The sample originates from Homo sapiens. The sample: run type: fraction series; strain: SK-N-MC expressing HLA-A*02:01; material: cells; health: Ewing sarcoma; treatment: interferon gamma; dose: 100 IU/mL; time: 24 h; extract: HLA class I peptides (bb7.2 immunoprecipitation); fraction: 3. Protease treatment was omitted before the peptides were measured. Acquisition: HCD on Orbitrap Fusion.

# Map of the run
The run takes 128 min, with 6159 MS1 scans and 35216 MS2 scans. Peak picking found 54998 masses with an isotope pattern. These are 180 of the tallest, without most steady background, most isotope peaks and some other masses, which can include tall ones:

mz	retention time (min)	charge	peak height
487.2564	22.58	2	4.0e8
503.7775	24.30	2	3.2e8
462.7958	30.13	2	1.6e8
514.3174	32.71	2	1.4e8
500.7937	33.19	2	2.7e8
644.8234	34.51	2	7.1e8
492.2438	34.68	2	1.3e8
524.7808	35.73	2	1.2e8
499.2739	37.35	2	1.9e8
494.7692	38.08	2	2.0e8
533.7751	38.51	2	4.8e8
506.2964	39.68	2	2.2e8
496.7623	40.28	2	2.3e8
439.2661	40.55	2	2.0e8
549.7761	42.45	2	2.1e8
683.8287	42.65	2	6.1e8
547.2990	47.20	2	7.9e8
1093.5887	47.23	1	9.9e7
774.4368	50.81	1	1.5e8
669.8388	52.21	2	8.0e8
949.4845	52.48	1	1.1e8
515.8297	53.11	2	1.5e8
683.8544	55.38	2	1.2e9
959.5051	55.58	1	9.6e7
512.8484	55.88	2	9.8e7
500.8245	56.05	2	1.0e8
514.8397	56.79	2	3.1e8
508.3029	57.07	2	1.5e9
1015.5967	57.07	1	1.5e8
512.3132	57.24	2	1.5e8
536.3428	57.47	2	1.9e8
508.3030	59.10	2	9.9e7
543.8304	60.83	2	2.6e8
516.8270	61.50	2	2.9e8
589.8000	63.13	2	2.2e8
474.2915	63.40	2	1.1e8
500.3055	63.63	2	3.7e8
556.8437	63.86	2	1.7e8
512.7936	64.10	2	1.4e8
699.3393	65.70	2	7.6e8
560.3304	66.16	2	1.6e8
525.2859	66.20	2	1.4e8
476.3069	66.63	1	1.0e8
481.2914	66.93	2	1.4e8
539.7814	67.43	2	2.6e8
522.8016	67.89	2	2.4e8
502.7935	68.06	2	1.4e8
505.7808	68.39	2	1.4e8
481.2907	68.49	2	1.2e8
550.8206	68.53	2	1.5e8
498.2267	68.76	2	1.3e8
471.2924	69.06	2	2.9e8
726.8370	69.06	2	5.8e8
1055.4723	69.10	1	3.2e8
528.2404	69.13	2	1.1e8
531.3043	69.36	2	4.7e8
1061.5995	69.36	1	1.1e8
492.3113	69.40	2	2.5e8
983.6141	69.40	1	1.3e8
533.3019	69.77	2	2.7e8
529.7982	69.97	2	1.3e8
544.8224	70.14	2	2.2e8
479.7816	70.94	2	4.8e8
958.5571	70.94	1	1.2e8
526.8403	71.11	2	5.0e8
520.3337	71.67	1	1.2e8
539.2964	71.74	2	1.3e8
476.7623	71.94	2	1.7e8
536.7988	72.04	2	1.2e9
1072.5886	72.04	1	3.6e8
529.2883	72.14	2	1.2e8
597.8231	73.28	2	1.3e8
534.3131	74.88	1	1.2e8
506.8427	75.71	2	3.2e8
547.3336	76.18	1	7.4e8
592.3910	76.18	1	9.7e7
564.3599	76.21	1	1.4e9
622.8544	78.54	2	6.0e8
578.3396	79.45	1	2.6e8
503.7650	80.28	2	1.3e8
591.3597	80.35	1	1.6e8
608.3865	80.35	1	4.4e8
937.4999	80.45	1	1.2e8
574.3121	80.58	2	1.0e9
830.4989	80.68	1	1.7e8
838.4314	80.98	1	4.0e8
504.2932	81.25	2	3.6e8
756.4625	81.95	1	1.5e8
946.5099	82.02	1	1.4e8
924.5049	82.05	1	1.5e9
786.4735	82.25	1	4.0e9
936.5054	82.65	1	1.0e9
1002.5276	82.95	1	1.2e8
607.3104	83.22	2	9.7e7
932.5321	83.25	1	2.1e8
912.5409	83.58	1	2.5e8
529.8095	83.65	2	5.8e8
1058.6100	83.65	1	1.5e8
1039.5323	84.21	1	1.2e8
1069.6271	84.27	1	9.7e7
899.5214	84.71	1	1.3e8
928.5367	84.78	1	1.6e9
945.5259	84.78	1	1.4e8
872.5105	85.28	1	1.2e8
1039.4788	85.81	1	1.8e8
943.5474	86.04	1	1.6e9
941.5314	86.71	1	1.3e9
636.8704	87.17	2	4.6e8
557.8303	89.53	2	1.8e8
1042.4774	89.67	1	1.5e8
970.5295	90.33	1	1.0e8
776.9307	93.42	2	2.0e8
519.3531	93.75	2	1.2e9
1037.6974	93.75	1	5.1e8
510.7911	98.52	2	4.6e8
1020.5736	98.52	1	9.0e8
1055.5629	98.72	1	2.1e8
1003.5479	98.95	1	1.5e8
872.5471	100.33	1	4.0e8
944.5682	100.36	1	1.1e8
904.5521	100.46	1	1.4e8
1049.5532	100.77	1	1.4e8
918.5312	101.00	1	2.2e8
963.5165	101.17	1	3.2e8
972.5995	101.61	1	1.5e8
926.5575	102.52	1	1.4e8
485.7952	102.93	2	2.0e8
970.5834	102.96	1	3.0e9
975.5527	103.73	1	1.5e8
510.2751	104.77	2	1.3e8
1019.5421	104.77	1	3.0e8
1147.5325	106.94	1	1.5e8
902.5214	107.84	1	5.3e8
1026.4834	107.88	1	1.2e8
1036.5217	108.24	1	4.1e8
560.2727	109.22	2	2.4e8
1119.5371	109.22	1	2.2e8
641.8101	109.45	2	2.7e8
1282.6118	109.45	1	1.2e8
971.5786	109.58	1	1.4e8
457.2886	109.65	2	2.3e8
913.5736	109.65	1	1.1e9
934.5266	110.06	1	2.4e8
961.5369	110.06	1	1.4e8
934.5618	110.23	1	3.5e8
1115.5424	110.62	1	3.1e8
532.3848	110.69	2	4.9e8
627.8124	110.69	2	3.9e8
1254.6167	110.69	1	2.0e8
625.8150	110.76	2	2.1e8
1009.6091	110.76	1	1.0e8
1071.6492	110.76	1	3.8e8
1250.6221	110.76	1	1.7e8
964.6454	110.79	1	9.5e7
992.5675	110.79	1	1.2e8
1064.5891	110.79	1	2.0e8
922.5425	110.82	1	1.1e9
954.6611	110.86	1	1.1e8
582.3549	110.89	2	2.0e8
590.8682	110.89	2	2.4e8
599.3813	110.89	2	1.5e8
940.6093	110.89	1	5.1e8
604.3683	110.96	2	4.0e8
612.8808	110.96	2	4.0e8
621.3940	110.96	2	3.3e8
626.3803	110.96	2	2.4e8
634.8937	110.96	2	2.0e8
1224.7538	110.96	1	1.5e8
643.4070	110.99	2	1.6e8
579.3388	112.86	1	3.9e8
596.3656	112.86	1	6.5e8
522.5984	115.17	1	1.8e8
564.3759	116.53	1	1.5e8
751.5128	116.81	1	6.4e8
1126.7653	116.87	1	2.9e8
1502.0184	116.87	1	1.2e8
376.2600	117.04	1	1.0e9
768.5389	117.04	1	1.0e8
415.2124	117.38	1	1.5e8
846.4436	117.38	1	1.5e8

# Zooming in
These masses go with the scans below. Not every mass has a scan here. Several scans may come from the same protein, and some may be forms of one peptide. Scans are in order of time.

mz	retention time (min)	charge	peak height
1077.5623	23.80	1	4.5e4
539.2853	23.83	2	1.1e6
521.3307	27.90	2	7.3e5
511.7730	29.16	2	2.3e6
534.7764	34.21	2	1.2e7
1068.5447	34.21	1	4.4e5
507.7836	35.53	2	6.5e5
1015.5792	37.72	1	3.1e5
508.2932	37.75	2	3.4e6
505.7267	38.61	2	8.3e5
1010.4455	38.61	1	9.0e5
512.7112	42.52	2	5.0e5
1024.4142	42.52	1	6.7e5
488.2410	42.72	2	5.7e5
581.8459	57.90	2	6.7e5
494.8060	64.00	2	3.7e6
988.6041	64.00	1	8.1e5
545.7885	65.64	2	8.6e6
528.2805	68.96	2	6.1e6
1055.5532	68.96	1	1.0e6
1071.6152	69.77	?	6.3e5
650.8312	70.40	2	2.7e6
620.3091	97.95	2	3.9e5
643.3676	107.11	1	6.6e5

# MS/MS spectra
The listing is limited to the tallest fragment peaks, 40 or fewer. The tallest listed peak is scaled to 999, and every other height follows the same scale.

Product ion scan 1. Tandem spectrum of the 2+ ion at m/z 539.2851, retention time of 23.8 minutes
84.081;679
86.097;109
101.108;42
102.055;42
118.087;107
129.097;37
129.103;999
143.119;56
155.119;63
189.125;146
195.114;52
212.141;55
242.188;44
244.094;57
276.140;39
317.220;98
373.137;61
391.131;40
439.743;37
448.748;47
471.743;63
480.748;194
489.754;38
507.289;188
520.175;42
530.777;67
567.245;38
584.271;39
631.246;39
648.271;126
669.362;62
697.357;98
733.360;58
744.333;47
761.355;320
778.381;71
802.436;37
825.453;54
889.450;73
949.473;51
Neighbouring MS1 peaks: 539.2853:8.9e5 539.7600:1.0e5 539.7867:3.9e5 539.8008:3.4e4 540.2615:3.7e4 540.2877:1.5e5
Explained peaks: y1 = 118.087; y2 = 189.125; y3 = 317.220; y7 = 802.436; y8 = 949.473; b2 = 276.140; b5 = 648.271; b6 = 761.355; b7 = 889.450; b8++ = 480.748; b2-CH4SO = 212.141; b5-CH4SO = 584.271; b5-NH3 = 631.246; b6-CH4SO = 697.357; b6-NH3 = 744.333; b7-CH4SO = 825.453; b8-H2O++ = 471.743; a1 = 101.108; a6 = 733.360; parent-CH4SO++ = 507.289; parent-NH3++ = 530.777; int(NEE) = 373.137; int(M[+15.9949]NE) = 391.131; int(M[+15.9949]NEE) = 520.175; imm(K-NH3) = 84.081; imm(L/I) = 86.097; imm(E) = 102.055
Likeliest peptide: KM[+15.9949]NEEIKAV
Reliability: 99%
Protein: Zinc finger E-box-binding homeobox 2 (ZEB2, O60315)

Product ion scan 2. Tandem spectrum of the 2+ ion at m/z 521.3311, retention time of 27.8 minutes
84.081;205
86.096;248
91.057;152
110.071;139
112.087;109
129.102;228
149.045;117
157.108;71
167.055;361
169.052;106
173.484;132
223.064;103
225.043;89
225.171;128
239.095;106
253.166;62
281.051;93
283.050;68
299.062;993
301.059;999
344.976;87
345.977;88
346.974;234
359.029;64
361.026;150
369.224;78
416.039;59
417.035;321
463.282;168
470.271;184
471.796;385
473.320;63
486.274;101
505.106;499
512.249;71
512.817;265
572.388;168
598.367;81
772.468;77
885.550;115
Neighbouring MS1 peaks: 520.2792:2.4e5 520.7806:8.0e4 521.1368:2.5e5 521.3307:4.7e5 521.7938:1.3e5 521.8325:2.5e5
Explained peaks: y5 = 572.388; y7 = 772.468; y8 = 885.550; b4 = 470.271; b5 = 598.367; b2-NH3 = 253.166; b6-NH3++ = 369.224; parent-NH3++ = 512.817; imm(K-NH3) = 84.081; imm(L/I) = 86.096; imm(R-NH3) = 112.087
Likeliest peptide: RLAEKRIGV
Reliability: 99%
Protein: Terminal nucleotidyltransferase 5A (TENT5A, Q96IP4)

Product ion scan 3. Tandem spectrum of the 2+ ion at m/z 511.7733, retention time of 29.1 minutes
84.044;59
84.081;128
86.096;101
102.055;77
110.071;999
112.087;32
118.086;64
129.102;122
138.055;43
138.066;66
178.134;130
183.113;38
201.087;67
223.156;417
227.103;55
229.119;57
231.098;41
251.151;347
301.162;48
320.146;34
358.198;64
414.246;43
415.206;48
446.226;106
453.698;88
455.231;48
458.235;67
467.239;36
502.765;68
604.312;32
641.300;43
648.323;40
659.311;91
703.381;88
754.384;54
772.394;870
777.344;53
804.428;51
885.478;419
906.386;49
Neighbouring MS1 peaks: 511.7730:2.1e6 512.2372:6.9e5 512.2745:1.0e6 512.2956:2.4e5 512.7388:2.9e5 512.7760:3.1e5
Explained peaks: y3 = 358.198; y7 = 772.394; y8 = 885.478; b2 = 251.151; b8++ = 446.226; y7-H2O = 754.384; b6-NH3 = 648.323; a2 = 223.156; parent-H2O++ = 502.765; int(PE) = 227.103; int(GSR) = 301.162; int(LGSR) = 414.246; int(GSRN) = 415.206; imm(E-H2O) = 84.044; imm(L/I) = 86.096; imm(E) = 102.055; imm(H) = 110.071; imm(R-NH3) = 112.087
Likeliest peptide: HLGSRNPEL
Reliability: 99%
Protein: Testis-expressed protein 10 (TEX10, Q9NXF1)
Likely co-fragmented peptide: KM[+15.9949]LSAGVTEA, 2+, precursor 511.76. Ions: y3 = 320.146; b6 = 604.312; b7 = 703.381; b8 = 804.428

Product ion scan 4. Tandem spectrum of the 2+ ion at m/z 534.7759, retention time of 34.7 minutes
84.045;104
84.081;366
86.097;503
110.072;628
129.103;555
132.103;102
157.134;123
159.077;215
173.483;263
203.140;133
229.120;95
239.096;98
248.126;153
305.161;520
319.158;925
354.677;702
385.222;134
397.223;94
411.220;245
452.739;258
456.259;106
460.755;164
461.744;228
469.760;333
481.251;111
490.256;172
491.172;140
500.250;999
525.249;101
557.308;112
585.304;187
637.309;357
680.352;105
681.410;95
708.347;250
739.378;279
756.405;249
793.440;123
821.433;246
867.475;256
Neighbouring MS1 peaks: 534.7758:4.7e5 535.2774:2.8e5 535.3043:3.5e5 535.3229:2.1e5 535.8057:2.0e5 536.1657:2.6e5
Explained peaks: y3 = 248.126; b3 = 385.222; b4 = 500.250; b5 = 637.309; b5++ = 319.158; b6 = 708.347; b6++ = 354.677; b7 = 821.433; b7++ = 411.220; b8++ = 461.744; b9++ = 490.256; b8-H2O++ = 452.739; b9-H2O++ = 481.251; a6 = 680.352; a7 = 793.440; int(TG) = 159.077; int(LD) = 229.120; imm(L/I) = 86.097; imm(H) = 110.072
Likeliest peptide: RLDDHALTGA
Reliability: 99%
Protein: Transducin beta-like protein 3 (TBL3, Q12788)

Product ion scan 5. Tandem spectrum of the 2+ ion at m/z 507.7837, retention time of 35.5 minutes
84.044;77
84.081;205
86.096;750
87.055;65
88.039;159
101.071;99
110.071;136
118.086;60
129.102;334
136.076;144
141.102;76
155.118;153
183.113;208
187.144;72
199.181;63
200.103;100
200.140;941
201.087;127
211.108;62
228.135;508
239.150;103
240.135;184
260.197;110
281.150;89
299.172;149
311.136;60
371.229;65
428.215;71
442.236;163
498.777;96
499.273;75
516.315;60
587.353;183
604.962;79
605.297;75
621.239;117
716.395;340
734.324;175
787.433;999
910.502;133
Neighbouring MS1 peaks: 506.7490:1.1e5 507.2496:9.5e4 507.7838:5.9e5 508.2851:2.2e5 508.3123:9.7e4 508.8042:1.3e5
Explained peaks: y2 = 260.197; y4 = 516.315; y5 = 587.353; y6 = 716.395; y7 = 787.433; b2 = 228.135; b3 = 299.172; b4 = 428.215; b8++ = 442.236; y3-NH3 = 371.229; b2-NH3 = 211.108; a1 = 87.055; a2 = 200.140; parent-H2O++ = 498.777; parent-NH3++ = 499.273; int(AQ) = 200.103; int(AE) = 201.087; imm(E-H2O) = 84.044; imm(K-NH3) = 84.081; imm(L/I) = 86.096; imm(Q) = 101.071
Likeliest peptide: NLAEAQQKL
Reliability: 99%
Protein: Hsp90 co-chaperone Cdc37-like 1 (CDC37L1, Q7L3B6)

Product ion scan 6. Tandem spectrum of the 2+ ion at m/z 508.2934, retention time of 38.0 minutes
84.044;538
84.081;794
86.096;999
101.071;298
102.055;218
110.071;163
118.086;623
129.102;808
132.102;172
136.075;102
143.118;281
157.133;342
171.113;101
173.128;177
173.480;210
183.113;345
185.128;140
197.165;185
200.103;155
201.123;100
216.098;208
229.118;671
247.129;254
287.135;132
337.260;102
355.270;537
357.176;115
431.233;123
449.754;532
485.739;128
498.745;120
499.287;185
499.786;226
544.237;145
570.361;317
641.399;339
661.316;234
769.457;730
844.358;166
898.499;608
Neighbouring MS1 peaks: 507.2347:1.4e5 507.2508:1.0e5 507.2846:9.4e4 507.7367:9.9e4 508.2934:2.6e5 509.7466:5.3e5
Explained peaks: y1 = 118.086; y2 = 247.129; y6 = 661.316; b3 = 355.270; b5 = 570.361; b6 = 641.399; b7 = 769.457; b8 = 898.499; b8++ = 449.754; y2-H2O = 229.118; y3-H2O = 357.176; b3-H2O = 337.260; parent-H2O++ = 499.287; int(IS-CO) = 173.128; int(IS-H2O) = 183.113; int(QA) = 200.103; int(IS) = 201.123; int(SQ) = 216.098; int(SQA) = 287.135; imm(E-H2O) = 84.044; imm(K-NH3) = 84.081; imm(L/I) = 86.096; imm(Q) = 101.071; imm(E) = 102.055; parent-H2O++ M+1 = 499.786
Likeliest peptide: KLISQAQEV
Reliability: 99%
Protein: Kinesin-like protein KIFC3 (KIFC3, Q9BVG8)

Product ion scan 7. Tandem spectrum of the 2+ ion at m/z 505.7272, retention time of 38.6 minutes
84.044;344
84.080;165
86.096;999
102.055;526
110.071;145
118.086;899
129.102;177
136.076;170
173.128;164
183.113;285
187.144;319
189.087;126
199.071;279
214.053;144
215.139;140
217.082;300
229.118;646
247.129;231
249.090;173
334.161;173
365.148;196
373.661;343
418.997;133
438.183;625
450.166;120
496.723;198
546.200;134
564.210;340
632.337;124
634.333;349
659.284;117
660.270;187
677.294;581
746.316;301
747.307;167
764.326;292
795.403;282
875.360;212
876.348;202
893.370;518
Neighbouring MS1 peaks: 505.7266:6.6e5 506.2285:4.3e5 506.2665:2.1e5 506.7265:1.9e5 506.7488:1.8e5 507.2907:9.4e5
Explained peaks: y1 = 118.086; y2 = 247.129; y3 = 334.161; b2 = 249.090; b4 = 450.166; b5 = 564.210; b6 = 677.294; b7 = 764.326; b8 = 893.370; y2-H2O = 229.118; b5-H2O = 546.200; b6-H2O = 659.284; b6-NH3 = 660.270; b7-H2O = 746.316; b8-H2O = 875.360; b8-NH3 = 876.348; parent-H2O++ = 496.723; int(SE-CO) = 189.087; int(SE-H2O) = 199.071; int(SE) = 217.082; imm(E-H2O) = 84.044; imm(L/I) = 86.096; imm(E) = 102.055
Likeliest peptide: TM[+15.9949]NSNLSEV
Reliability: 99%
Protein: Zinc finger E-box-binding homeobox 2 (ZEB2, O60315)

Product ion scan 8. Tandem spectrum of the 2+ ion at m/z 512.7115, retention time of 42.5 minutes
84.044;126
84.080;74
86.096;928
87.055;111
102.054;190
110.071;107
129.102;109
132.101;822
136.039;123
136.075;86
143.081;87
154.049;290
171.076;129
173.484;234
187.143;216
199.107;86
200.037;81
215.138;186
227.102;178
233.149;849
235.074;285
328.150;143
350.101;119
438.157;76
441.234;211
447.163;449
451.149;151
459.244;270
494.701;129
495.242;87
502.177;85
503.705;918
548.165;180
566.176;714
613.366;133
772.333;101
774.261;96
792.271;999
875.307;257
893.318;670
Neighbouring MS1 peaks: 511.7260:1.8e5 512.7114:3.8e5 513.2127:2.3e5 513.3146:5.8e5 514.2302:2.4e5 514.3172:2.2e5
Explained peaks: y1 = 132.101; y2 = 233.149; y4 = 459.244; b2 = 235.074; b3 = 350.101; b4 = 451.149; b5 = 566.176; b7 = 792.271; b8 = 893.318; y2-H2O = 215.138; y4-H2O = 441.234; y7-H2O = 772.333; b2-CH4SO = 171.076; b5-CH4SO = 502.177; b5-H2O = 548.165; b7-H2O = 774.261; b8-H2O = 875.307; parent-H2O++ = 503.705; int(PE-CO) = 199.107; int(PE) = 227.102; int(PET) = 328.150; imm(E-H2O) = 84.044; imm(L/I) = 86.096; imm(E) = 102.054
Likeliest peptide: SM[+15.9949]DTDPETI
Reliability: 99%
Protein: Zinc finger E-box-binding homeobox 2 (ZEB2, O60315)

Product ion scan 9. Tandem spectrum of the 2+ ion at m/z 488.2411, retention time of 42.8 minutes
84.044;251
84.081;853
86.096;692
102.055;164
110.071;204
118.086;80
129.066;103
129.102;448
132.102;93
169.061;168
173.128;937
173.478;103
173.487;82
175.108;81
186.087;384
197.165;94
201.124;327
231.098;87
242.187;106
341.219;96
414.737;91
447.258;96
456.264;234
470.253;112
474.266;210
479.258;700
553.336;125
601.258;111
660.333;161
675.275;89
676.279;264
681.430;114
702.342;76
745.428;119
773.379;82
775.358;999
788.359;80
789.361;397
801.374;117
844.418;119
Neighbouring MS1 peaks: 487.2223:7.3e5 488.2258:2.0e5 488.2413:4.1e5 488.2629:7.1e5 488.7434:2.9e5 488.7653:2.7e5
Explained peaks: y1 = 118.086; y2 = 175.108; y6 = 660.333; y7 = 775.358; b2 = 201.124; b7 = 801.374; a2 = 173.128; a7 = 773.379; imm(L/I) = 86.096
Likeliest peptide: SLDDRVDGV
Reliability: 99%
Protein: RNA polymerase II-associated protein 1 (RPAP1, Q9BWH6)

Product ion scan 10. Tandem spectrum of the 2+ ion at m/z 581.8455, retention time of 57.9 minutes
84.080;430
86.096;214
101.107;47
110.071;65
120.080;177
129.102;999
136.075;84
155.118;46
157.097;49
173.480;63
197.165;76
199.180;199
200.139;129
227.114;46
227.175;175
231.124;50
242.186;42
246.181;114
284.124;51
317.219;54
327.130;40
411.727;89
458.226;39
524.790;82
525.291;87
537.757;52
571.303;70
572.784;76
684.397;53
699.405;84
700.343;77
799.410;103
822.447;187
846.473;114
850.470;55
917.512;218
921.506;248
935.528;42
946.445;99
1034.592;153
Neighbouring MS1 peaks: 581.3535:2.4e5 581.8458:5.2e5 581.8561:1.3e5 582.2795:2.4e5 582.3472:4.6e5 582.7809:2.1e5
Explained peaks: y2 = 246.181; y3 = 317.219; y8 = 850.470; y9 = 921.506; y10 = 1034.592; b2 = 242.186; b7 = 699.405; b8 = 846.473; b9 = 917.512; a1 = 101.107; imm(K-NH3) = 84.080; imm(L/I) = 86.096; imm(F) = 120.080
Likeliest peptide: KLAGSELFAKV
Reliability: 99%
Protein: Zinc finger CCCH domain-containing protein 13 (ZC3H13, Q5T200)
Likely co-fragmented peptide: RLWDEVM[+15.9949]QA, 2+, precursor 582.28. Ions: b4 = 571.303; b5 = 700.343; b6 = 799.410; b7 = 946.445

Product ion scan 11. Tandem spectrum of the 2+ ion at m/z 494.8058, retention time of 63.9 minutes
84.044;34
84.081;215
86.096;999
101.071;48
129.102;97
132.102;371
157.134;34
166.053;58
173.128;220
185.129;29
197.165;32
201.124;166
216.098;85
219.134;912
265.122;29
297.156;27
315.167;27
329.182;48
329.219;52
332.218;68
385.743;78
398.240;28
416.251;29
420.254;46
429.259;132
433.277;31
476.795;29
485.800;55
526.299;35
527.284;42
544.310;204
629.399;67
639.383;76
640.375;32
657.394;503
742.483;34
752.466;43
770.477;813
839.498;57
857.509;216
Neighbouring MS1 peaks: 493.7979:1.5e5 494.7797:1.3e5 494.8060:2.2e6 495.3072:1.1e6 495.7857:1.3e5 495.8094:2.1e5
Explained peaks: y1 = 132.102; y2 = 219.134; y3 = 332.218; b3 = 329.219; b4 = 416.251; b5 = 544.310; b6 = 657.394; b7 = 770.477; b7++ = 385.743; b8 = 857.509; b8++ = 429.259; y2-H2O = 201.124; b4-H2O = 398.240; b5-H2O = 526.299; b5-NH3 = 527.284; b6-H2O = 639.383; b7-H2O = 752.466; b8-H2O = 839.498; b8-H2O++ = 420.254; a6 = 629.399; a7 = 742.483; parent-H2O++ = 485.800; int(SQ) = 216.098; int(VSQ-H2O) = 297.156; int(VSQ) = 315.167; int(SQI) = 329.182; imm(Q-NH3) = 84.044; imm(K-NH3) = 84.081; imm(L/I) = 86.096; imm(Q) = 101.071
Likeliest peptide: KTVSQIISL
Reliability: 99%
Protein: Ribosomal L1 domain-containing protein 1 (RSL1D1, O76021)

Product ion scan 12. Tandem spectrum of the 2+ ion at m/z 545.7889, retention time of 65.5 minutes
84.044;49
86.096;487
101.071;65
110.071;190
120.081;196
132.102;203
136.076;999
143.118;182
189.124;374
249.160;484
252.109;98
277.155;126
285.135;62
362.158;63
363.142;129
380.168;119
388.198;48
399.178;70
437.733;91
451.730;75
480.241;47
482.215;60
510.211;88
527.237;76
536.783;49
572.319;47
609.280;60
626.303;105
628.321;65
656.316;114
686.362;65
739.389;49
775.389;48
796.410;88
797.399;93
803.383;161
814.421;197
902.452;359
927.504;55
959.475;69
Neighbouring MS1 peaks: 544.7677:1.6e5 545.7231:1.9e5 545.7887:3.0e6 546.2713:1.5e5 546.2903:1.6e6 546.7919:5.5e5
Explained peaks: y1 = 132.102; y2 = 189.124; y5 = 572.319; y6 = 686.362; y7 = 814.421; y8 = 927.504; b2 = 277.155; b5 = 656.316; b6 = 803.383; b7 = 902.452; b7++ = 451.730; b8 = 959.475; b8++ = 480.241; y7-NH3 = 797.399; a2 = 249.160; a5 = 628.321; a6 = 775.389; parent-H2O++ = 536.783; int(NH) = 252.109; int(HF) = 285.135; int(QNH) = 380.168; int(NHF) = 399.178; int(QNHF) = 527.237; imm(Q-NH3) = 84.044; imm(L/I) = 86.096; imm(Q) = 101.071; imm(H) = 110.071; imm(F) = 120.081; imm(Y) = 136.076
Likeliest peptide: YLQNHFVGL
Reliability: 99%
Protein: Terminal nucleotidyltransferase 5A (TENT5A, Q96IP4)

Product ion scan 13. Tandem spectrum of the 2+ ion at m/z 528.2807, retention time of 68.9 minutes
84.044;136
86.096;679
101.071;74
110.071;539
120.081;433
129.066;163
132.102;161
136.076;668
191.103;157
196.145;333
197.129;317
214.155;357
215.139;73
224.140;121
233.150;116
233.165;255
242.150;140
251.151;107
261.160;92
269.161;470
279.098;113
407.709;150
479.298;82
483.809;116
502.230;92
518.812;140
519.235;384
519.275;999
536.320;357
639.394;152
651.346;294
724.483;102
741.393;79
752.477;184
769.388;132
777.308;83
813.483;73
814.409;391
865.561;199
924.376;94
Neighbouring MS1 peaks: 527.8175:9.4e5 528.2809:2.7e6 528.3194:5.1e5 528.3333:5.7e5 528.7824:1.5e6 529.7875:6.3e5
Explained peaks: y1 = 132.102; y2 = 269.161; y4 = 479.298; y5 = 536.320; y6 = 651.346; y7 = 814.409; y7++ = 407.709; b2 = 242.150; y2-H2O = 251.151; b2-H2O = 224.140; b4-H2O = 502.230; b7-H2O = 769.388; a1 = 101.071; a2 = 214.155; parent-H2O++ = 519.275; int(YD) = 279.098; imm(Q-NH3) = 84.044; imm(L/I) = 86.096; imm(H) = 110.071; imm(Y) = 136.076
Likeliest peptide: QIYDGPIHL
Reliability: 99%
Protein: Cell surface hyaluronidase CEMIP2 (CEMIP2, Q9UHN6)

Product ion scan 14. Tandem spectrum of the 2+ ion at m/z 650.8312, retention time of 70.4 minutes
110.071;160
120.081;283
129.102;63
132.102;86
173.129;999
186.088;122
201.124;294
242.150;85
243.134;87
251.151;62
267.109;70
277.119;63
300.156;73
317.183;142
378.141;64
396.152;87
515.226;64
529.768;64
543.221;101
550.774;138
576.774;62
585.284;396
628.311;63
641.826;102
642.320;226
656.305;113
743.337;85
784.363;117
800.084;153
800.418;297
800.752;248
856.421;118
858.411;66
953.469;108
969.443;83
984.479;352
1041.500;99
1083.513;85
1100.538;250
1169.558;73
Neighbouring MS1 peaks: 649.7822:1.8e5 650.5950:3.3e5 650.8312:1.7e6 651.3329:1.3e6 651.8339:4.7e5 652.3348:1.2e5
Explained peaks: y1 = 132.102; y3 = 317.183; y8 = 953.469; y9 = 1100.538; y9++ = 550.774; b2 = 201.124; b6 = 743.337; b7 = 856.421; b8 = 984.479; b9 = 1041.500; b10 = 1169.558; b10++ = 585.284; y2-H2O = 242.150; y2-NH3 = 243.134; y3-NH3 = 300.156; y9-NH3 = 1083.513; b10-NH3++ = 576.774; a2 = 173.129; parent-H2O++ = 641.826; parent-NH3++ = 642.320; int(QG) = 186.088; int(HL) = 251.151; int(EH) = 267.109; int(FE) = 277.119; int(EEH-H2O) = 378.141; int(EEH) = 396.152; int(FEEH) = 543.221; imm(H) = 110.071; imm(F) = 120.081
Likeliest peptide: SLFEEHLQGQL
Reliability: 99%
Protein: Nucleolar protein 9 (NOP9, Q86U38)

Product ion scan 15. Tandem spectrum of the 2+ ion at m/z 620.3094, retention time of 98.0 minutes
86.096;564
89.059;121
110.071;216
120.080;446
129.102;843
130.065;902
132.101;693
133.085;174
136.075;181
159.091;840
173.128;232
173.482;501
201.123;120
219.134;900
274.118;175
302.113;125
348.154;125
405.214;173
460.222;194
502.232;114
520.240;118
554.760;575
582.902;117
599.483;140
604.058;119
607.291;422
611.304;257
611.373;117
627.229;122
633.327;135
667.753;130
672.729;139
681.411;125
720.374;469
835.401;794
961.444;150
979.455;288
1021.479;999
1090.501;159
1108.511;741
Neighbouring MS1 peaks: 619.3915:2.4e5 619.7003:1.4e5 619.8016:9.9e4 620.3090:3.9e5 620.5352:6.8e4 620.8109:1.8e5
Explained peaks: y1 = 132.101; y2 = 219.134; y3 = 405.214; y4 = 520.240; y5 = 633.327; b4 = 460.222; b5 = 607.291; b6 = 720.374; b7 = 835.401; b8 = 1021.479; b9 = 1108.511; b9++ = 554.760; y2-H2O = 201.123; y4-H2O = 502.232; b9-H2O = 1090.501; parent-H2O++ = 611.304; int(WS) = 274.118; int(DW) = 302.113; int(AEF) = 348.154; imm(L/I) = 86.096; imm(F) = 120.080; imm(W) = 159.091
Likeliest peptide: KMAEFLDWSL
Reliability: 99%
Protein: Tubulin-specific chaperone D (TBCD, Q9BTW9)

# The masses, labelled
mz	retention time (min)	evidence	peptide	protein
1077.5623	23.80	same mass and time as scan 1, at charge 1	KM[+15.9949]NEEIKAV	ZEB2
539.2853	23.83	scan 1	KM[+15.9949]NEEIKAV	ZEB2
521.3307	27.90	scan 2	RLAEKRIGV	TENT5A
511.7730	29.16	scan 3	HLGSRNPEL	TEX10
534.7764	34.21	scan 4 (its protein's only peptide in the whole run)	RLDDHALTGA	TBL3 (rests on one peptide)
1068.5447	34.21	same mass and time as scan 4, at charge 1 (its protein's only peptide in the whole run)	RLDDHALTGA	TBL3 (rests on one peptide)
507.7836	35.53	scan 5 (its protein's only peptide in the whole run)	NLAEAQQKL	CDC37L1 (rests on one peptide)
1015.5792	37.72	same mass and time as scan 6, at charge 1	KLISQAQEV	KIFC3
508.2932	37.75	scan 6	KLISQAQEV	KIFC3
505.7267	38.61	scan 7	TM[+15.9949]NSNLSEV	ZEB2
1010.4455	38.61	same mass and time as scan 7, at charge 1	TM[+15.9949]NSNLSEV	ZEB2
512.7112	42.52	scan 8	SM[+15.9949]DTDPETI	ZEB2
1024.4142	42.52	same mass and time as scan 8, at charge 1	SM[+15.9949]DTDPETI	ZEB2
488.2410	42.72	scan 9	SLDDRVDGV	RPAP1
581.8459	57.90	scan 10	KLAGSELFAKV	ZC3H13
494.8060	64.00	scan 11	KTVSQIISL	RSL1D1
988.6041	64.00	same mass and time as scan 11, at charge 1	KTVSQIISL	RSL1D1
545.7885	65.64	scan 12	YLQNHFVGL	TENT5A
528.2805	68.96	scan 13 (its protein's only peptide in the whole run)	QIYDGPIHL	CEMIP2 (rests on one peptide)
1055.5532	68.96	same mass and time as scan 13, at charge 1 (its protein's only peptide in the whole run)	QIYDGPIHL	CEMIP2 (rests on one peptide)
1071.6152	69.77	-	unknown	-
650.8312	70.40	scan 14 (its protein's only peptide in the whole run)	SLFEEHLQGQL	NOP9 (rests on one peptide)
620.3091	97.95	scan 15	KMAEFLDWSL	TBCD
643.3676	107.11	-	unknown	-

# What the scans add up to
- Scans 1, 7 and 8: 3 peptides of Zinc finger E-box-binding homeobox 2 (ZEB2, O60315). These scans cover residues 452-460, 605-613 and 1171-1179 of its 1214 residues.
- Scans 2 and 12: 2 peptides of Terminal nucleotidyltransferase 5A (TENT5A, Q96IP4). These scans cover residues 107-115 and 339-347 of its 442 residues.